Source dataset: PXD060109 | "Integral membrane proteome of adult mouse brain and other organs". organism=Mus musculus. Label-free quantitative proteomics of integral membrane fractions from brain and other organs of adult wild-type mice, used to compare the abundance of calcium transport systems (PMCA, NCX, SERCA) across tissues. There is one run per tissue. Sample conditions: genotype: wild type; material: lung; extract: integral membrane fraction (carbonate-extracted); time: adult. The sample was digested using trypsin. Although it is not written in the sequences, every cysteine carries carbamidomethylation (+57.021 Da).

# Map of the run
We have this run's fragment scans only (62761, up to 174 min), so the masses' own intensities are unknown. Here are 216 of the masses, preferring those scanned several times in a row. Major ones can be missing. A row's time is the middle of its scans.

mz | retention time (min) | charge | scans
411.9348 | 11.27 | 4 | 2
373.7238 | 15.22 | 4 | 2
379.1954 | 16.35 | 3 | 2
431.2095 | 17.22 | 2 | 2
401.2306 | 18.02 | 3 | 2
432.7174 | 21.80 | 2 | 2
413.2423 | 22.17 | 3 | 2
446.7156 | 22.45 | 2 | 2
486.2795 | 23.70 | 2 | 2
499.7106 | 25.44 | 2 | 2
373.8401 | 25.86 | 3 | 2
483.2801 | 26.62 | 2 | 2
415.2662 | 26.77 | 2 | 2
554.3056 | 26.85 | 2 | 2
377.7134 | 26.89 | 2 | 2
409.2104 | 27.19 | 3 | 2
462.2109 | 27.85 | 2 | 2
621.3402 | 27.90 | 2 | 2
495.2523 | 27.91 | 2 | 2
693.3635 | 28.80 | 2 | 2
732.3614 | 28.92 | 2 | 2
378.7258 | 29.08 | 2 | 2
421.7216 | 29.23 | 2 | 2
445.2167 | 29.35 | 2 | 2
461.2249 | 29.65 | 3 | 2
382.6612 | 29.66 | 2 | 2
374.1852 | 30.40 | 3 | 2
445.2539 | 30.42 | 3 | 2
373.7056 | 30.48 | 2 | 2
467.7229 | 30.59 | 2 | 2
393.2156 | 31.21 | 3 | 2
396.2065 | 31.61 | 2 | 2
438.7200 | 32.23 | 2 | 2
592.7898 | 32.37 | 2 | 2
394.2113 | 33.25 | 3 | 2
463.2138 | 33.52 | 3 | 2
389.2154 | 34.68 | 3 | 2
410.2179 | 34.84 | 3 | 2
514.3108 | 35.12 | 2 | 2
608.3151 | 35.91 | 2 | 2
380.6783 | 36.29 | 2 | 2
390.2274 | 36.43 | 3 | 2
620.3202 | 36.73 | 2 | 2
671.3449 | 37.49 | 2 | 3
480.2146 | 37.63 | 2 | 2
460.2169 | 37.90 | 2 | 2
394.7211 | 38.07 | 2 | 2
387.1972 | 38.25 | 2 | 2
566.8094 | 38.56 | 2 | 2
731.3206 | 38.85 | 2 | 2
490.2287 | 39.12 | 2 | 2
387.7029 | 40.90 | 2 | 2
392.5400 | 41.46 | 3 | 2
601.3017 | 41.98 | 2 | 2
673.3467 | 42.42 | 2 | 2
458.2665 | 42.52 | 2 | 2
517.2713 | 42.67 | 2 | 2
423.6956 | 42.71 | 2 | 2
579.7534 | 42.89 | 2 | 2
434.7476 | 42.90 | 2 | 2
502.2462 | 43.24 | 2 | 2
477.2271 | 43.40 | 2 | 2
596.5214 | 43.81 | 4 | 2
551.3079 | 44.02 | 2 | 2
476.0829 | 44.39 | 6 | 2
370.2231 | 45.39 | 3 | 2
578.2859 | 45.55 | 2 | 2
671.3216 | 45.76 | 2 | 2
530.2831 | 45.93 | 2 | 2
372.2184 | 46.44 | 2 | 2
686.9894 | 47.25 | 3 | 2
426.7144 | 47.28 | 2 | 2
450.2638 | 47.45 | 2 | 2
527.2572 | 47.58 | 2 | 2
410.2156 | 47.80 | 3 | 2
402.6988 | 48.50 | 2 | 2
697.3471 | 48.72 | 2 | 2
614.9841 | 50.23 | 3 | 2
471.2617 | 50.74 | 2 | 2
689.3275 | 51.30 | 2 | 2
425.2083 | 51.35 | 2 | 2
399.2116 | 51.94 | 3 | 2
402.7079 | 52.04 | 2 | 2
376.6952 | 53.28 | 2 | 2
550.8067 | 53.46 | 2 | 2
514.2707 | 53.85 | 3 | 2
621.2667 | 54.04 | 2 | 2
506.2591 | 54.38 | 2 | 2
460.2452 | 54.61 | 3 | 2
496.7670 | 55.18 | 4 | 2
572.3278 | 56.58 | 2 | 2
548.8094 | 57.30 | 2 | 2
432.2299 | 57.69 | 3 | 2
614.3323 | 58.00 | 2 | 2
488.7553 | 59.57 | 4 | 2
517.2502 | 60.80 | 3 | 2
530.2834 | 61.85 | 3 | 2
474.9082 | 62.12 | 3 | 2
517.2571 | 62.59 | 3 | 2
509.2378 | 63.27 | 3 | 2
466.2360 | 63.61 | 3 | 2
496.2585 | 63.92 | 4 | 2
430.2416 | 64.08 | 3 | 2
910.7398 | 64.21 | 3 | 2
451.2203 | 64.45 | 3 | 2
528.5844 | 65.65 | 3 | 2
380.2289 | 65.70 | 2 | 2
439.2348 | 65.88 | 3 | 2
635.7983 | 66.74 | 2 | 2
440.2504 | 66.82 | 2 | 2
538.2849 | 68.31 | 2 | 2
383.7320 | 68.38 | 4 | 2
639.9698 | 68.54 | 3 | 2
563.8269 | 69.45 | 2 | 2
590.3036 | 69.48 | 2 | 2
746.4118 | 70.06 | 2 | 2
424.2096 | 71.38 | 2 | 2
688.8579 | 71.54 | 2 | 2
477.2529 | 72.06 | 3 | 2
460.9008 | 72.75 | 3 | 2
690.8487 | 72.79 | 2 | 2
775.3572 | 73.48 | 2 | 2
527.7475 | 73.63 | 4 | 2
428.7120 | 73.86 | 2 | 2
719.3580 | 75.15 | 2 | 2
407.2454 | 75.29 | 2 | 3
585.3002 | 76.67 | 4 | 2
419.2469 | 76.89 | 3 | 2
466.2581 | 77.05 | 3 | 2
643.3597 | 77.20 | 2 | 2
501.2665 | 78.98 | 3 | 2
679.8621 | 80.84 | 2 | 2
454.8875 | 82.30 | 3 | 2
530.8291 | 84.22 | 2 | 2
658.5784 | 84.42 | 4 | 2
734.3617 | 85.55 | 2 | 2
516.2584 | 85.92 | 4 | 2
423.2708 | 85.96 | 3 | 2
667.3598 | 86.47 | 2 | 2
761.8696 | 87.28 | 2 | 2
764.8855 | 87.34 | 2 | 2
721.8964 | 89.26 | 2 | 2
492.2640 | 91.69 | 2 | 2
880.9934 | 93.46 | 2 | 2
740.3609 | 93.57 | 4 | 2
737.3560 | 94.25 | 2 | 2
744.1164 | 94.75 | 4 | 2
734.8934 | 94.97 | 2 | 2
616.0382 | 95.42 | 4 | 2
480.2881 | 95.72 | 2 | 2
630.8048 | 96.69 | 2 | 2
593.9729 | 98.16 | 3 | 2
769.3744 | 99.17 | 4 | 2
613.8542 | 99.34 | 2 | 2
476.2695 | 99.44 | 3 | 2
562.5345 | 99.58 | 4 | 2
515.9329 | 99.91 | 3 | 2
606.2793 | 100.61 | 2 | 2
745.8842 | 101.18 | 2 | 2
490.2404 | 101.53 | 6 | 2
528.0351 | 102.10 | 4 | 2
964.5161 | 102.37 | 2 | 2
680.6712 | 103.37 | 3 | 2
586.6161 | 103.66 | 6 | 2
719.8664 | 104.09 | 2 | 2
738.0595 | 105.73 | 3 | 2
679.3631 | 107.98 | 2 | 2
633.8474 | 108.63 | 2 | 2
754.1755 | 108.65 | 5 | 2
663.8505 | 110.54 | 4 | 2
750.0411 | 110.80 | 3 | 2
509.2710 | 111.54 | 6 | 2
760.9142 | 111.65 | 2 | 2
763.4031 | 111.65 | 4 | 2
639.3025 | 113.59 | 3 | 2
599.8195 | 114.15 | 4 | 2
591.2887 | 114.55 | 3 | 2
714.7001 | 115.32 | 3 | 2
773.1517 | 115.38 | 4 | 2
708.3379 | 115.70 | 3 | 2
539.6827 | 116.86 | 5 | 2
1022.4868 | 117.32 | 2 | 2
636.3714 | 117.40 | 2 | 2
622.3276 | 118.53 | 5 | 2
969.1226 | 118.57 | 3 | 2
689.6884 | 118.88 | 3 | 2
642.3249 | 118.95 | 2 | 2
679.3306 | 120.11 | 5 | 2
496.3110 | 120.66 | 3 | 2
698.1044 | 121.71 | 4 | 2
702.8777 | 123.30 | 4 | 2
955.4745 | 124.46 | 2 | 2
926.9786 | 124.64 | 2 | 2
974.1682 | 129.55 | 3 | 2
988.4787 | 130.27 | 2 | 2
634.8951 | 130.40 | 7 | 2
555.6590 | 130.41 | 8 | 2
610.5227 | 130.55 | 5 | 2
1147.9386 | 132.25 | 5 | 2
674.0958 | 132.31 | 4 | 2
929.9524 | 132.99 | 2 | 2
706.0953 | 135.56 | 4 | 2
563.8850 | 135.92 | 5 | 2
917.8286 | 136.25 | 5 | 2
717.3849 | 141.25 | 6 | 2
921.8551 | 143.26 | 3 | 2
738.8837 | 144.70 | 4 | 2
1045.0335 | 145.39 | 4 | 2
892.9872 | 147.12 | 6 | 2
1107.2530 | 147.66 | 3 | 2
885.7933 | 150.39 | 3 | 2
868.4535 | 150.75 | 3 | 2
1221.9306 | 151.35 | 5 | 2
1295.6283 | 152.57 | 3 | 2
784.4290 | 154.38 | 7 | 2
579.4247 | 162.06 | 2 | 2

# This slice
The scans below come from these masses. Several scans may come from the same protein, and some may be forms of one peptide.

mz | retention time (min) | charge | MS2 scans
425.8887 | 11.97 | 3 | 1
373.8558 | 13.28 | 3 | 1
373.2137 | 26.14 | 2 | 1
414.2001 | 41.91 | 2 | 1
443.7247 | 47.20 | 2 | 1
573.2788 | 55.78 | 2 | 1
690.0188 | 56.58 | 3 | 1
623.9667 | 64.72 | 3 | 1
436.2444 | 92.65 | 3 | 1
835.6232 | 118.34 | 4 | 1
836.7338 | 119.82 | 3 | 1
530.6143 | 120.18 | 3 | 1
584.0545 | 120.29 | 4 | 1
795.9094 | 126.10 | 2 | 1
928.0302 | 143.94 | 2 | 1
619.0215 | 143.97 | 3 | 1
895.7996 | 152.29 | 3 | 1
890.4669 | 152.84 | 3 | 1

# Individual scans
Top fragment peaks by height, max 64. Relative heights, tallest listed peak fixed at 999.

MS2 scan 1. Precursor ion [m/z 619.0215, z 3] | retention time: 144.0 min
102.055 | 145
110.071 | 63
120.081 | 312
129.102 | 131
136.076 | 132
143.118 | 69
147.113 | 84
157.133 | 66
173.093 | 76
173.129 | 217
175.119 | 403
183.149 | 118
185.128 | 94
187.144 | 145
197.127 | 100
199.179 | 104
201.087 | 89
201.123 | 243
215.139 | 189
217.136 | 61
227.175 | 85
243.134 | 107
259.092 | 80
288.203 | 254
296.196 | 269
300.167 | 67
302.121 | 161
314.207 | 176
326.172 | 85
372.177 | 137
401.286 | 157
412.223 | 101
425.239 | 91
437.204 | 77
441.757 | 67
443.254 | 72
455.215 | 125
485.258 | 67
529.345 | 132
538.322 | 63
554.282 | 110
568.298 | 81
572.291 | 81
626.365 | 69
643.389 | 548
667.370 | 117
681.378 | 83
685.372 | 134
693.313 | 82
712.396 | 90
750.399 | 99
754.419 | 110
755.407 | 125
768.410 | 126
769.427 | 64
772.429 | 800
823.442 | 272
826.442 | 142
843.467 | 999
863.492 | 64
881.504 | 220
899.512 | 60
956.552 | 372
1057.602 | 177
Candidates, best first:
- LSLLEELTLAENQLLR (very strong)
Ions assigned: 175.12 y1, 288.20 y2, 401.29 y3, 529.35 y4, 643.39 y5, 772.43 y6, 843.47 y7, 956.55 y8, 1057.60 y9, 201.12 b2, 314.21 b3, 685.37 b6, 899.51 b8, 626.37 y5-NH3, 754.42 y6-H2O, 755.41 y6-NH3, 826.44 y7-NH3, 296.20 b3-H2O, 538.32 b5-H2O, 667.37 b6-H2O, 881.50 b8-H2O, 173.13 a2, 157.13 internal LA-CO, 173.09 internal AE-CO, 185.13 internal LA, 187.14 internal LT-CO, 197.13 internal LT-H2O, 199.18 internal LL-CO, 201.09 internal AE, 215.14 internal LT, 227.18 internal LL, 243.13 internal LE, 259.09 internal EE, 372.18 internal LEE, 485.26 internal LLEE, 102.06 imm. E

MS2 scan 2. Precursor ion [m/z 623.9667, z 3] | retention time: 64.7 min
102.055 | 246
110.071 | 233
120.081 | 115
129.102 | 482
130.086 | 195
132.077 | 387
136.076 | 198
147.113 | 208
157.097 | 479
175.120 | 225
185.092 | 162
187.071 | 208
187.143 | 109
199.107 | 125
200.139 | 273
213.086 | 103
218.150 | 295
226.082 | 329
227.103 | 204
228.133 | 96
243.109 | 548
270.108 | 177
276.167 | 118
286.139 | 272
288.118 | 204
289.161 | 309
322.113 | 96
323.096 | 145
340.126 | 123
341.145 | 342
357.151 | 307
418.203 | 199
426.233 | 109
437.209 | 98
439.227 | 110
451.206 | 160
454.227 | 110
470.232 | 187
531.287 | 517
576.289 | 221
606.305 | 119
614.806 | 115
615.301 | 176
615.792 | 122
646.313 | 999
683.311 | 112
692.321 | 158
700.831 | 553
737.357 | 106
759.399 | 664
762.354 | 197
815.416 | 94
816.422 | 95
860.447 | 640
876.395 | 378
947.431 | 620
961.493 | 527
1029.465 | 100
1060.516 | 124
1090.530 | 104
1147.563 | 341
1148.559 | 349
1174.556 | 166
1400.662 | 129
Candidates, best first:
- NQNLPENIANGEHYTR (very strong)
Ions assigned: 175.12 y1, 276.17 y2, 439.23 y3, 576.29 y4, 762.35 y6, 876.40 y7, 947.43 y8, 1060.52 y9, 1174.56 y10, 1400.66 y12, 700.83 y12 2+, 243.11 b2, 357.15 b3, 470.23 b4, 692.32 y12-NH3 2+, 226.08 b2-NH3, 340.13 b3-NH3, 1090.53 b10-H2O, 341.15 internal PEN, 454.23 internal NLPE, 102.06 imm. E, 110.07 imm. H, 136.08 imm. Y
Looks chimeric with: VGETTIDLENR (2+, m/z 623.82): 157.10 b2, 286.14 b3, 289.16 y2, 418.20 y3, 531.29 y4, 646.31 y5, 759.40 y6, 860.45 y7, 961.49 y8, 1147.56 y10

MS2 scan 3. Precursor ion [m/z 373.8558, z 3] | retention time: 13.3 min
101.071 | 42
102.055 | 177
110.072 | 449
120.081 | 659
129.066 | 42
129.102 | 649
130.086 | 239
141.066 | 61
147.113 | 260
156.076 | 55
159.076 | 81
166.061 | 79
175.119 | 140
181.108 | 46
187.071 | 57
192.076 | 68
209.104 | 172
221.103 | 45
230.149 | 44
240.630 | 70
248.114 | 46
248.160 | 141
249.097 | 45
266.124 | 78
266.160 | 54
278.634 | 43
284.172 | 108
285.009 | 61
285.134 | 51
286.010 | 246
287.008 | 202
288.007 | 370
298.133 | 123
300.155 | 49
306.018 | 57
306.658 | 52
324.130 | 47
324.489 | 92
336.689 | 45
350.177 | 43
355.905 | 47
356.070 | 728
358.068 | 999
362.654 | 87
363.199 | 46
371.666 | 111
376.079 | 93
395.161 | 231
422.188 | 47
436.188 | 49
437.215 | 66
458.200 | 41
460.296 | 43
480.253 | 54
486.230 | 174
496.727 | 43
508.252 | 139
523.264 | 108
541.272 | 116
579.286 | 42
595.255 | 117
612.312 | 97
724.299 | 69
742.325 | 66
Candidates, best first:
- AHGELAEQHK (very strong)
Ions assigned: 147.11 y1, 284.17 y2, 541.27 y4, 612.31 y5, 306.66 y5 2+, 363.20 y6 2+, 350.18 y9 3+, 209.10 b2, 266.12 b3, 395.16 b4, 508.25 b5, 579.29 b6, 129.10 y1-H2O, 130.09 y1-NH3, 266.16 y2-H2O, 523.26 y4-H2O, 248.11 b3-H2O, 181.11 a2, 480.25 a5, 300.16 internal GEL, 324.13 internal HGE, 437.22 internal HGEL, 101.07 imm. Q, 102.06 imm. E, 110.07 imm. H

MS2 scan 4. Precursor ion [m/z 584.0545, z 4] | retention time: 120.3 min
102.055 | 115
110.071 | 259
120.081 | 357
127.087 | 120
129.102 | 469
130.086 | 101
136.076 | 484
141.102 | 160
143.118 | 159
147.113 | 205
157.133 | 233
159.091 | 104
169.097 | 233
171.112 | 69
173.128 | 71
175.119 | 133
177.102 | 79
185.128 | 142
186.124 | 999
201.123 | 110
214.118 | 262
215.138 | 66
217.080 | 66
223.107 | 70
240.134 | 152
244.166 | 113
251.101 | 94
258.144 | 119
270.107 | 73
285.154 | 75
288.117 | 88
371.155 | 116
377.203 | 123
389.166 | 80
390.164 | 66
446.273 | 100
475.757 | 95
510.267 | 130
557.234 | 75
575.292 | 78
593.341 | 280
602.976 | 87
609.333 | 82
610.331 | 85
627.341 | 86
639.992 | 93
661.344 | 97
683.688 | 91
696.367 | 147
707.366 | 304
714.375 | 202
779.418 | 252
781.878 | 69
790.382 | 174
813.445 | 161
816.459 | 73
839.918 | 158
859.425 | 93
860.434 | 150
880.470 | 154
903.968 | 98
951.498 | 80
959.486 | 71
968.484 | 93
Candidates, best first:
- NVALEKVEELEEHVSHLTEK (very strong)
Ions assigned: 147.11 y1, 377.20 y3, 627.34 y5, 714.38 y6, 813.45 y7, 475.76 y8 2+, 661.34 y11 2+, 790.38 y13 2+, 839.92 y14 2+, 903.97 y15 2+, 602.98 y15 3+, 968.48 y16 2+, 683.69 y17 3+, 707.37 y18 3+, 214.12 b2, 285.15 b3, 129.10 y1-H2O, 130.09 y1-NH3, 258.14 y2-H2O, 609.33 y5-H2O, 696.37 y6-H2O, 959.49 y16-H2O 2+, 186.12 a2, 143.12 internal VA-CO, 157.13 internal AL-CO, 171.11 internal VA, 185.13 internal AL, 215.14 internal LT, 102.06 imm. E, 110.07 imm. H

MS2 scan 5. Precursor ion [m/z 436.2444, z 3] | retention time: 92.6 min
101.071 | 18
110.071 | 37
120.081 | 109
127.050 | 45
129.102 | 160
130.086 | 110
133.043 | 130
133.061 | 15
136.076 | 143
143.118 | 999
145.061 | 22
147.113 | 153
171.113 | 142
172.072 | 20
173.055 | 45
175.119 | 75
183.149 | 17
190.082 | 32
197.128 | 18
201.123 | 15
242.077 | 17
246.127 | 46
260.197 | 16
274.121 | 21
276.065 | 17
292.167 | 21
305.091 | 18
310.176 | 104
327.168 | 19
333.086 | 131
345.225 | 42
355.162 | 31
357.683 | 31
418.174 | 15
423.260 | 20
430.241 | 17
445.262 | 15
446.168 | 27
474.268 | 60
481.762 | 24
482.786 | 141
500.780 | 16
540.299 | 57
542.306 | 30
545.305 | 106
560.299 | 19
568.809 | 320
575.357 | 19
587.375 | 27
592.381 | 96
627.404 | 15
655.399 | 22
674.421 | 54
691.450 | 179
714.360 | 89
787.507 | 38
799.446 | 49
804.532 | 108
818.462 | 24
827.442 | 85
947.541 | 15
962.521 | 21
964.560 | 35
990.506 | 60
Candidates, best first: unidentified

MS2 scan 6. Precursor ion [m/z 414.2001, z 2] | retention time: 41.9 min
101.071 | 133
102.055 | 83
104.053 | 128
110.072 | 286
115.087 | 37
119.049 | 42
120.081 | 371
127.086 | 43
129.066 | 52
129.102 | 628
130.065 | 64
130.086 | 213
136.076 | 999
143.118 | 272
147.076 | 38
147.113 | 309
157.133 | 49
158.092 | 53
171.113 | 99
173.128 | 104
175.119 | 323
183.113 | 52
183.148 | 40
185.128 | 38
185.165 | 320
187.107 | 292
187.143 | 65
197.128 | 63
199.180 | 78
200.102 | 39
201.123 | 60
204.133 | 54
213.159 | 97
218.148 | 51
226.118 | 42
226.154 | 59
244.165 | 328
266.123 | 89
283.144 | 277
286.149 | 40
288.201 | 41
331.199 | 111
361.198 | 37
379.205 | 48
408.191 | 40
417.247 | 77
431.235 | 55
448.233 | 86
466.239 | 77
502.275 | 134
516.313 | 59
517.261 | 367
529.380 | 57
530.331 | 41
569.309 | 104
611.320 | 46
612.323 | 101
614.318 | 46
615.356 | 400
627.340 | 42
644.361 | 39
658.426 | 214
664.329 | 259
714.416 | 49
Candidates, best first:
- YFGESPK (very strong)
Ions assigned: 147.11 y1, 244.17 y2, 331.20 y3, 517.26 y5, 664.33 y6, 129.10 y1-H2O, 130.09 y1-NH3, 226.15 y2-H2O, 283.14 a2, 102.06 imm. E, 120.08 imm. F, 136.08 imm. Y

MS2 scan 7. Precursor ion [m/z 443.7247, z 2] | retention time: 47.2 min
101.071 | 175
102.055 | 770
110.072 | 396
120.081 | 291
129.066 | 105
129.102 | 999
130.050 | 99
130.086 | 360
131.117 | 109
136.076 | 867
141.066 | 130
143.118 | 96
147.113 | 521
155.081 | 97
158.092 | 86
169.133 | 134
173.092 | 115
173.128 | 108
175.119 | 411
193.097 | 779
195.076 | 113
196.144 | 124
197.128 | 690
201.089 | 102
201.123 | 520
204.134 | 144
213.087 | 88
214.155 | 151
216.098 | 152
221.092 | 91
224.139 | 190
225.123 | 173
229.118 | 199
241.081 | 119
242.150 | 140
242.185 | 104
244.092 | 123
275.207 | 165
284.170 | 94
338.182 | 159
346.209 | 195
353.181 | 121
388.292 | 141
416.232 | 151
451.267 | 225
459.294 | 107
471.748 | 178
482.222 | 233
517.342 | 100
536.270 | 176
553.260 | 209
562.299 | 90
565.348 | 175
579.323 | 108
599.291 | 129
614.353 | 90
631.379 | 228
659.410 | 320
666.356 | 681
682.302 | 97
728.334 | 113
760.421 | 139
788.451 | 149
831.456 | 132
Candidates, best first:
- GYSQIYR (very strong)
Ions assigned: 175.12 y1, 338.18 y2, 451.27 y3, 579.32 y4, 666.36 y5, 221.09 b2, 158.09 y1-NH3, 562.30 y4-NH3, 193.10 a2, 101.07 imm. Q, 136.08 imm. Y
Looks chimeric with: QLEEAENELKK (3+, m/z 444.23): 147.11 y1, 242.15 b2, 275.21 y2, 388.29 y3, 631.38 y5, 760.42 y6, 831.46 y7

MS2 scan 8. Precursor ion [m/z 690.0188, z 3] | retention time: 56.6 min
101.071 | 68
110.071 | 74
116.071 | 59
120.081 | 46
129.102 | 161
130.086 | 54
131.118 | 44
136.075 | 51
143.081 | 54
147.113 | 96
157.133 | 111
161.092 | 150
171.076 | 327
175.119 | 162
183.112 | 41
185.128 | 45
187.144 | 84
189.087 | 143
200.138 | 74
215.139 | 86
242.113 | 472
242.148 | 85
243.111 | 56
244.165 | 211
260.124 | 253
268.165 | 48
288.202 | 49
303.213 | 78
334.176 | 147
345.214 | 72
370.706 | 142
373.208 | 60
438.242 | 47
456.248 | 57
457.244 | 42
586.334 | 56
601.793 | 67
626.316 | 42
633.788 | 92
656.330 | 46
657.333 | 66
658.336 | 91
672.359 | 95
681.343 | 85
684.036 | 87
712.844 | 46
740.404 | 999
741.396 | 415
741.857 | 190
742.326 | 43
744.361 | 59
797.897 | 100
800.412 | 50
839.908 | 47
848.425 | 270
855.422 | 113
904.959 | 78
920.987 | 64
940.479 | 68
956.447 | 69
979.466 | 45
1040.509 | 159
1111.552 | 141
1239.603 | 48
Candidates, best first:
- TSAITLGNAQAGQDPGPGEKR (very strong)
Ions assigned: 175.12 y1, 303.21 y2, 586.33 y5, 740.40 y7, 370.71 y7 2+, 855.42 y8, 1040.51 y10, 1111.55 y11, 1239.60 y12, 712.84 y14 2+, 797.90 y16 2+, 848.43 y17 2+, 904.96 y18 2+, 940.48 y19 2+, 656.33 y20 3+, 189.09 b2, 260.12 b3, 373.21 b4, 626.32 y6-NH3, 839.91 y17-NH3 2+, 171.08 b2-H2O, 242.11 b3-H2O, 456.25 b5-H2O, 161.09 a2, 345.21 a4, 157.13 internal AI-CO, 185.13 internal AI, 187.14 internal IT-CO, 215.14 internal IT, 101.07 imm. Q

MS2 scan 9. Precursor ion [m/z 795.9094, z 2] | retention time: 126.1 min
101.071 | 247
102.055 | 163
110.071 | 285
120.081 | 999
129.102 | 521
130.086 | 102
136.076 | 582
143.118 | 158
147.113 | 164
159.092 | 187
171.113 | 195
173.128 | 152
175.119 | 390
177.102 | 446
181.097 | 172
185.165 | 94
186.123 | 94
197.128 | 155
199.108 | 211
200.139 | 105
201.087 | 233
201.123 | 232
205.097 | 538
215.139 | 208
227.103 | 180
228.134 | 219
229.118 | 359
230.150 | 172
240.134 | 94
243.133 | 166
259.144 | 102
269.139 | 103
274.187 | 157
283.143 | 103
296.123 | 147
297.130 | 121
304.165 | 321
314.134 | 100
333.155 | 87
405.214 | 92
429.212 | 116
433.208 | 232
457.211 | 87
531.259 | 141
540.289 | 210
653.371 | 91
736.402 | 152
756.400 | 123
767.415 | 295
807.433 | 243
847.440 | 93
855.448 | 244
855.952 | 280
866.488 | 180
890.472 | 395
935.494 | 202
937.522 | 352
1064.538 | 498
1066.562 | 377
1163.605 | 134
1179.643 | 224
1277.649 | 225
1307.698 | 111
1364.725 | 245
Candidates, best first:
- EAINVEQAFQ(deam)TIAR (strong)
Ions assigned: 175.12 y1, 736.40 y6, 807.43 y7, 935.49 y8, 1064.54 y9, 1163.61 y10, 1277.65 y11, 201.09 b2, 102.06 a1, 101.07 imm. Q, 120.08 imm. F

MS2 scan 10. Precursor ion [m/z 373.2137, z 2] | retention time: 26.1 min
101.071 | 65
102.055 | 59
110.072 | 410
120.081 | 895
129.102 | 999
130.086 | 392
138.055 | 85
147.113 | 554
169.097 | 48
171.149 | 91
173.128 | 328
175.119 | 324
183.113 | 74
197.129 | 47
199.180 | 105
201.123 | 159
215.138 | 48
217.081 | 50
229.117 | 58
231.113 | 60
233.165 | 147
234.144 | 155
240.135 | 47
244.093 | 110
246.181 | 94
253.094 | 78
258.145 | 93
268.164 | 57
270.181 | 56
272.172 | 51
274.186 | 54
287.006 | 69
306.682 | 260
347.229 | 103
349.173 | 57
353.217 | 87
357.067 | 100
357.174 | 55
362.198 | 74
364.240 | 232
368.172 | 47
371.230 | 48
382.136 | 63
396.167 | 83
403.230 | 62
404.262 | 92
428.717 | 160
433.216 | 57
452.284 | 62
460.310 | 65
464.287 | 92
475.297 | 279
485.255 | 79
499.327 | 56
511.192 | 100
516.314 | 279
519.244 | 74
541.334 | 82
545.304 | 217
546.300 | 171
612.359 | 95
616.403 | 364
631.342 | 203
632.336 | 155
Candidates, best first: unknown

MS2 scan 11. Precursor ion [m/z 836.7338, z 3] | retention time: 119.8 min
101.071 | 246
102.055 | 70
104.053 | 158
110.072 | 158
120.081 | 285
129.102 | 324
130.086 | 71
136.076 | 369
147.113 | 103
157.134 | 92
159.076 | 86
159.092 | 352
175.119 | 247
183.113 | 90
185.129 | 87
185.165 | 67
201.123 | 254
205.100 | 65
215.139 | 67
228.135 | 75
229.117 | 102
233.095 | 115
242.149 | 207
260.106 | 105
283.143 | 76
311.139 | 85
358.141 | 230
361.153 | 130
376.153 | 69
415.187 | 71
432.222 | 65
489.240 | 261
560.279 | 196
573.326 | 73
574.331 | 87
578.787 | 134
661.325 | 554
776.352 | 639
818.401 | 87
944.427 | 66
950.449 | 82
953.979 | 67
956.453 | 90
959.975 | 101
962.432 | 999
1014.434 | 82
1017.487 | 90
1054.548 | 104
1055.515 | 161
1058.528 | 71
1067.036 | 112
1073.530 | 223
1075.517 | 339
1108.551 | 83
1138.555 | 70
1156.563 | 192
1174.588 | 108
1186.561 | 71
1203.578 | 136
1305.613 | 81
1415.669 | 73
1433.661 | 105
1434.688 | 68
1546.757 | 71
Candidates, best first:
- EVM(ox)VDDRLVTMQIWDTAGQER (very strong)
Ions assigned: 175.12 y1, 432.22 y3, 489.24 y4, 560.28 y5, 661.33 y6, 776.35 y7, 962.43 y8, 1075.52 y9, 1203.58 y10, 959.98 y16 2+, 1017.49 y17 2+, 1067.04 y18 2+, 229.12 b2, 376.15 b3, 1073.53 b9, 1174.59 b10, 1305.61 b11, 1433.66 b12, 1546.76 b13, 944.43 y8-H2O, 1186.56 y10-NH3, 358.14 b3-H2O, 956.45 b8-H2O, 1055.52 b9-H2O, 1156.56 b10-H2O, 578.79 b10-H2O 2+, 1415.67 b12-H2O, 102.06 a1, 201.12 a2, 205.10 internal TM-CO, 233.10 internal TM, 242.15 internal QI, 260.11 internal MQ, 361.15 internal TMQ, 101.07 imm. Q, 104.05 imm. M, 159.09 imm. W

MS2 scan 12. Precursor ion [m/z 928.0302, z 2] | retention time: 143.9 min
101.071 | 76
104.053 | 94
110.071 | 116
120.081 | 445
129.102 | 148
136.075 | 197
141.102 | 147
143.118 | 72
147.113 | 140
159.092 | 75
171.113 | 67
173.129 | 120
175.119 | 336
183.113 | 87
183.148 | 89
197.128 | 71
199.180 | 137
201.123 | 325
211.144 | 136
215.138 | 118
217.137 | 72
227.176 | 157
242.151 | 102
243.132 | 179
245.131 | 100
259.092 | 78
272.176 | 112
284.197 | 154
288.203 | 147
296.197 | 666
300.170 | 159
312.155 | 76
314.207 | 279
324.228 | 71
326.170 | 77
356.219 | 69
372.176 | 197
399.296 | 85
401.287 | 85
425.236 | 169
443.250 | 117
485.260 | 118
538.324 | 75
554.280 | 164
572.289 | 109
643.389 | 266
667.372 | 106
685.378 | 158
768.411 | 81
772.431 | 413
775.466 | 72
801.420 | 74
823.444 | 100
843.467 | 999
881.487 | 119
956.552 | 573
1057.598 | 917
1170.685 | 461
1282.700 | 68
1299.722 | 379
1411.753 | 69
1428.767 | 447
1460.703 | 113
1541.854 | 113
The same neutral mass as scan 1, at another charge and at about the same time. Shared peaks include that scan's y1, y2, y3, y5, y6, y7, y8 and y9.
Candidates, best first:
- LSLLEELTLAENQLLR (very strong)
Ions assigned: 175.12 y1, 288.20 y2, 401.29 y3, 643.39 y5, 772.43 y6, 843.47 y7, 956.55 y8, 1057.60 y9, 1170.69 y10, 1299.72 y11, 1428.77 y12, 1541.85 y13, 201.12 b2, 314.21 b3, 685.38 b6, 1282.70 y11-NH3, 1411.75 y12-NH3, 183.11 b2-H2O, 296.20 b3-H2O, 538.32 b5-H2O, 667.37 b6-H2O, 173.13 a2, 197.13 internal LT-H2O, 199.18 internal LL-CO, 215.14 internal LT, 227.18 internal LL, 242.15 internal QL, 243.13 internal LE, 259.09 internal EE, 356.22 internal LLE, 372.18 internal LEE, 443.25 internal SLLE, 485.26 internal LLEE, 101.07 imm. Q

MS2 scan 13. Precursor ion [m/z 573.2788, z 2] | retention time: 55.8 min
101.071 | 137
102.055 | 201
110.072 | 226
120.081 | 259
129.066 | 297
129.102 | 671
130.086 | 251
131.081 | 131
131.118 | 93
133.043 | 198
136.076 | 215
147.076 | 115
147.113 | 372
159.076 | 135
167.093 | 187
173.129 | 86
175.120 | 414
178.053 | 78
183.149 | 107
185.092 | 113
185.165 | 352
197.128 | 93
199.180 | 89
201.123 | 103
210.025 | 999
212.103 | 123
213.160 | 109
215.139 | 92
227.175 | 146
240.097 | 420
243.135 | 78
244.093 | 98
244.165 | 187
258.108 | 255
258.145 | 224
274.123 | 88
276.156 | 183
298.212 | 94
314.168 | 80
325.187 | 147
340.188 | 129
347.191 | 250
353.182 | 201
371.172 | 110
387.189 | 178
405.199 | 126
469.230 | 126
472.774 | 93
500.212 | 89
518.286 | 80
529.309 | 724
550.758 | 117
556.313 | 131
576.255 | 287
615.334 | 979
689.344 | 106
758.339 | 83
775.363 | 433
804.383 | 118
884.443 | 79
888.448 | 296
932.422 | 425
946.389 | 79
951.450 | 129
Candidates, best first:
- EQICPLEEK (very strong)
Ions assigned: 147.11 y1, 276.16 y2, 405.20 y3, 518.29 y4, 615.33 y5, 775.36 y6, 888.45 y7, 258.11 b2, 129.10 y1-H2O, 130.09 y1-NH3, 258.15 y2-H2O, 387.19 y3-H2O, 758.34 y6-NH3, 240.10 b2-H2O, 353.18 b3-H2O, 102.06 a1, 340.19 internal PLE, 371.17 internal ICP, 469.23 internal PLEE, 101.07 imm. Q, 133.04 imm. C(cam)

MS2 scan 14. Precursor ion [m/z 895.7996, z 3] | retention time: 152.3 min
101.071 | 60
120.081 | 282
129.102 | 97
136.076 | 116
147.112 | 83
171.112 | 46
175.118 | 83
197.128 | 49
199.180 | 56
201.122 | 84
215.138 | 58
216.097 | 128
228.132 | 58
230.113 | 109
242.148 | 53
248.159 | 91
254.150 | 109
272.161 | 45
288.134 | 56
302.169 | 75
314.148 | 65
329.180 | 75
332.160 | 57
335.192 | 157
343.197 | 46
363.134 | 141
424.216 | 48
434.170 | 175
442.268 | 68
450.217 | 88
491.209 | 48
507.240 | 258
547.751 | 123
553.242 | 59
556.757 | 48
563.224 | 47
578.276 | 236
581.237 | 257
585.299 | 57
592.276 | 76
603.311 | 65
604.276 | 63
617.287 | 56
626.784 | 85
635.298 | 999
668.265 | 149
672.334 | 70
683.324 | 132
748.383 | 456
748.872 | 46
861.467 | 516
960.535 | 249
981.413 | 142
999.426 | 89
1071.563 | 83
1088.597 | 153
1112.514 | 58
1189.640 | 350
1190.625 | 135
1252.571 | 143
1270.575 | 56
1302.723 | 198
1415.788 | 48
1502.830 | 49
Candidates, best first:
- TNM(ox)AFSPFSIASLLTQVLLGAGDSTK (very strong)
Ions assigned: 147.11 y1, 248.16 y2, 335.19 y3, 450.22 y4, 507.24 y5, 578.28 y6, 635.30 y7, 748.38 y8, 861.47 y9, 960.54 y10, 1088.60 y11, 1189.64 y12, 1302.72 y13, 1502.83 y15, 216.10 b2, 363.13 b3, 434.17 b4, 581.24 b5, 668.27 b6, 999.43 b9, 1112.51 b10, 1270.58 b12, 129.10 y1-H2O, 617.29 y7-H2O, 1071.56 y11-NH3, 563.22 b5-H2O, 604.28 b6-CH4SO, 981.41 b9-H2O, 1252.57 b12-H2O, 553.24 a5, 171.11 internal LG, 197.13 internal LT-H2O, 201.12 internal SI, 215.14 internal LT, 228.13 internal QV, 230.11 internal TQ, 242.15 internal LGA, 254.15 internal SIA-H2O, 272.16 internal SIA, 314.15 internal FSP-H2O, 329.18 internal TQV, 332.16 internal FSP, 343.20 internal LTQ, 442.27 internal LTQV, 603.31 internal PFSIAS, 101.07 imm. Q, 120.08 imm. F

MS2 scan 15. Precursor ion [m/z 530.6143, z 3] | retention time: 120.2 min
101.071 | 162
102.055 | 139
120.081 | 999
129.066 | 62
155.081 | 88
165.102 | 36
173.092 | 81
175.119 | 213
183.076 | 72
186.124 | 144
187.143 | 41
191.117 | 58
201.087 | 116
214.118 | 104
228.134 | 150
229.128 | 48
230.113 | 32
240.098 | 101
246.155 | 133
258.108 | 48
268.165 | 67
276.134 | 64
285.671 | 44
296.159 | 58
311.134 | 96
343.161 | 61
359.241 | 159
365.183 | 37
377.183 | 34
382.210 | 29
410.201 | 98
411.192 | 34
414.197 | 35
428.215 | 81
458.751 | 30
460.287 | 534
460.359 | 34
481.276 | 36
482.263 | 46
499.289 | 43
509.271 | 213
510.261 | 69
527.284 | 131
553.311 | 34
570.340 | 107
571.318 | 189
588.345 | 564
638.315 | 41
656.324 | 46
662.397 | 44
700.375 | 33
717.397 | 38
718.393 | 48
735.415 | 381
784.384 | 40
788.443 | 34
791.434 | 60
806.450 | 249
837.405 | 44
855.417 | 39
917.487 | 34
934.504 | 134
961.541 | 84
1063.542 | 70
Against scan 9, this peptide measures about 0.98 Da lighter. The peaks in common include that scan's b2 and y1. Moved by the same mass: that scan's y6 to 735.42, y7 to 806.45, y8 to 934.50, y9 to 1063.54.
Candidates, best first:
- EAINVEQAFQTIAR (very strong)
Ions assigned: 175.12 y1, 246.16 y2, 359.24 y3, 460.29 y4, 588.35 y5, 735.42 y6, 806.45 y7, 934.50 y8, 1063.54 y9, 201.09 b2, 428.22 b4, 527.28 b5, 656.32 b6, 784.38 b7, 855.42 b8, 229.13 y2-NH3, 570.34 y5-H2O, 571.32 y5-NH3, 285.67 y5-H2O 2+, 717.40 y6-H2O, 718.39 y6-NH3, 788.44 y7-H2O, 917.49 y8-NH3, 458.75 y8-H2O 2+, 183.08 b2-H2O, 296.16 b3-H2O, 410.20 b4-H2O, 411.19 b4-NH3, 509.27 b5-H2O, 510.26 b5-NH3, 638.32 b6-H2O, 837.41 b8-H2O, 102.06 a1, 173.09 a2, 499.29 a5, 186.12 internal NV-CO, 214.12 internal NV, 228.13 internal IN, 230.11 internal QT, 240.10 internal EQ-H2O, 258.11 internal EQ, 276.13 internal FQ, 343.16 internal NVE, 377.18 internal FQT, 101.07 imm. Q, 120.08 imm. F

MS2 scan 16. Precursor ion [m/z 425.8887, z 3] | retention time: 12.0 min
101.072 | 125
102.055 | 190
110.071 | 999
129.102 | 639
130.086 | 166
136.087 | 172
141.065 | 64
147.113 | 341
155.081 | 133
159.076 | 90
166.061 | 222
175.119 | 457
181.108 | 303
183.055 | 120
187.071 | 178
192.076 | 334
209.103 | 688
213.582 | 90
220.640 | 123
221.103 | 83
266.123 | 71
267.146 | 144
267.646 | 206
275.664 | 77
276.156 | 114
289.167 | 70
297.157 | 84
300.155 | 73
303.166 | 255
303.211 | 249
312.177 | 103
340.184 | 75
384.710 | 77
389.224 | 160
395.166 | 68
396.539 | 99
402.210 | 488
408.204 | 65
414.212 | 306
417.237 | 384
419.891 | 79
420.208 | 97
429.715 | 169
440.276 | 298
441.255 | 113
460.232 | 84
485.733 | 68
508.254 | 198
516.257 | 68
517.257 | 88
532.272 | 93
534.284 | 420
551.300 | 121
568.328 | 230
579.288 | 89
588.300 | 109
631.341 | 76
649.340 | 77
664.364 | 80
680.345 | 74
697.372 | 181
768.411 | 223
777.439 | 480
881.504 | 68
Against scan 3, the neutral mass is about 156.10 Da heavier. Shared peaks include scan 3's b2, b3, b4, b5 and b6. Shifted by that mass, divided by the ion's charge: that scan's y1 to 303.21 (y2 here), y2 to 440.28 (y3 here), y4 to 697.37 (y5 here), y5 to 768.41 (y6 here), y5 2+ to 384.71 (y6 2+ here).
Candidates, best first:
- AHGELAEQHKR (very strong)
Ions assigned: 175.12 y1, 303.21 y2, 440.28 y3, 220.64 y3 2+, 568.33 y4, 697.37 y5, 768.41 y6, 384.71 y6 2+, 881.50 y7, 441.26 y7 2+, 534.28 y9 2+, 402.21 y10 3+, 209.10 b2, 266.12 b3, 395.17 b4, 508.25 b5, 579.29 b6, 551.30 y4-NH3, 276.16 y4-NH3 2+, 680.35 y5-NH3, 340.18 y5-H2O 2+, 181.11 a2, 419.89 prec-H2O 3+, 420.21 prec-NH3 3+, 159.08 internal GE-CO, 187.07 internal GE, 300.16 internal GEL, 101.07 imm. Q, 102.06 imm. E, 110.07 imm. H

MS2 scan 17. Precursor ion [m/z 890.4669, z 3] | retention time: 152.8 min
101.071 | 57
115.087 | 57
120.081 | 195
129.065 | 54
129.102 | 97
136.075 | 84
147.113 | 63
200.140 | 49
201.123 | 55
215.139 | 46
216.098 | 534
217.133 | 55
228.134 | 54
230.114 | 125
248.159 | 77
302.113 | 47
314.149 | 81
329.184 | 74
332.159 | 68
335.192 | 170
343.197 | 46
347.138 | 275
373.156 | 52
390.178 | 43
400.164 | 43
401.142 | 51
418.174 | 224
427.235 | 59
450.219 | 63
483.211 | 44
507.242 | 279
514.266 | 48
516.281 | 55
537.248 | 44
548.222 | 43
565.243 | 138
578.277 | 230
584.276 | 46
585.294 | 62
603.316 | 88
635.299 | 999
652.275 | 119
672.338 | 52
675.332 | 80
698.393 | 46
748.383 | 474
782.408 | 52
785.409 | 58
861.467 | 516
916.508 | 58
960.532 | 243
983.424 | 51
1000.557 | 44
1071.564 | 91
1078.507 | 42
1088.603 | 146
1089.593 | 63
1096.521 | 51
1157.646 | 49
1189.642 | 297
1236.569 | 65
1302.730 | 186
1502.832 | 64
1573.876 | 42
Relative to scan 14, this peptide measures about 16.00 Da lighter. The peaks in common include that scan's y7, y8, y9, y10, y11, y12, y13 and y15. Shifted by that mass: that scan's b3 to 347.14, b4 to 418.17, b5 to 565.24, b6 to 652.28, b9 to 983.42.
Candidates, best first:
- TNMAFSPFSIASLLTQVLLGAGDSTK (very strong)
Ions assigned: 147.11 y1, 248.16 y2, 335.19 y3, 450.22 y4, 507.24 y5, 578.28 y6, 635.30 y7, 748.38 y8, 861.47 y9, 960.53 y10, 1088.60 y11, 1189.64 y12, 1302.73 y13, 1502.83 y15, 1573.88 y16, 216.10 b2, 347.14 b3, 418.17 b4, 565.24 b5, 652.28 b6, 983.42 b9, 1096.52 b10, 129.10 y1-H2O, 1071.56 y11-NH3, 1000.56 y20-H2O 2+, 400.16 b4-H2O, 548.22 b5-NH3, 1078.51 b10-H2O, 1236.57 b12-H2O, 390.18 a4, 537.25 a5, 129.07 internal GA, 200.14 internal QV-CO, 201.12 internal SI, 215.14 internal LT, 228.13 internal QV, 230.11 internal TQ, 314.15 internal FSP-H2O, 329.18 internal TQV, 332.16 internal FSP, 343.20 internal LTQ, 516.28 internal PFSIA, 603.32 internal PFSIAS, 101.07 imm. Q, 120.08 imm. F

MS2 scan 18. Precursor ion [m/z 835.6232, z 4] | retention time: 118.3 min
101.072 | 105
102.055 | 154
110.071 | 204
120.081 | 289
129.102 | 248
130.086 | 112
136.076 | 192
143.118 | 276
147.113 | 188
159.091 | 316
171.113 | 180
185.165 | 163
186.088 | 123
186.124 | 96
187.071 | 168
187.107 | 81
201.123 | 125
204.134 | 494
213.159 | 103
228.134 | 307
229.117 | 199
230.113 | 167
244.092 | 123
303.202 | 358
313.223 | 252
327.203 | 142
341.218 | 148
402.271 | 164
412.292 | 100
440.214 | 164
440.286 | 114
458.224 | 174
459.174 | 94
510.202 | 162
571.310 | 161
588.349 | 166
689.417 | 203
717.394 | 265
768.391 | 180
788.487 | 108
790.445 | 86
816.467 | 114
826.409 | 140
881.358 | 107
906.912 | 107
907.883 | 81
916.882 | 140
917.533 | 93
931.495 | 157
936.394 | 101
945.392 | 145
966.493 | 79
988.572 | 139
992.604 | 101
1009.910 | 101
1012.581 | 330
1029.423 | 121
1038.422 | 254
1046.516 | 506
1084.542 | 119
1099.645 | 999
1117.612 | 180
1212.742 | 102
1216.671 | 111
Candidates, best first: no peptide assigned

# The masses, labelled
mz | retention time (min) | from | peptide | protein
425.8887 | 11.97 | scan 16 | AHGELAEQHKR | Dock6
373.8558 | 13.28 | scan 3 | AHGELAEQHK | Dock6
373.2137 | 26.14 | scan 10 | unknown | -
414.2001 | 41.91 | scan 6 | YFGESPK | Fmnl3
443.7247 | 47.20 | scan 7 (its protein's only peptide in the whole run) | GYSQIYR | Tmem192 (rests on one peptide)
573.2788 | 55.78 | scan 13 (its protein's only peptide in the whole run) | EQICPLEEK | Dock9 (or a close relative) (rests on one peptide)
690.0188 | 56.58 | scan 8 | TSAITLGNAQAGQDPGPGEKR | Rab25
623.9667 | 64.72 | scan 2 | NQNLPENIANGEHYTR | Slc22a23
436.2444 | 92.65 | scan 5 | unknown | -
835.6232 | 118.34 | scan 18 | unknown | -
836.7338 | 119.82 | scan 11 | EVM(ox)VDDRLVTMQIWDTAGQER | Rab7a
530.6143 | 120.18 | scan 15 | EAINVEQAFQTIAR | Rab7a
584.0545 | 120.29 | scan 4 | NVALEKVEELEEHVSHLTEK | Fmnl3
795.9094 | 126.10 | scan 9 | EAINVEQAFQ(deam)TIAR | Rab7a
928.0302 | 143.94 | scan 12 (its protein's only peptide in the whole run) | LSLLEELTLAENQLLR | Ogn (rests on one peptide)
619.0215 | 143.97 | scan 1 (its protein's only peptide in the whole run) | LSLLEELTLAENQLLR | Ogn (rests on one peptide)
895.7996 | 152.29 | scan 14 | TNM(ox)AFSPFSIASLLTQVLLGAGDSTK | Serping1
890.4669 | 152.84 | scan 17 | TNMAFSPFSIASLLTQVLLGAGDSTK | Serping1

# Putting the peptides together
- Scans 3 and 16: 2 peptides of Dedicator of cytokinesis protein 6 (Dock6, Q8VDR9). These scans cover residues 1895-1905 of its 2080 residues.
- Scans 4 and 6: 2 peptides of Formin-like protein 3 (Fmnl3, Q6ZPF4). These scans cover residues 392-411 and 901-907 of its 1028 residues.
- Scans 9, 11 and 15: 2 peptides of Ras-related protein Rab-7a (Rab7a, P51150). These scans cover residues 49-69 and 158-171 of its 207 residues.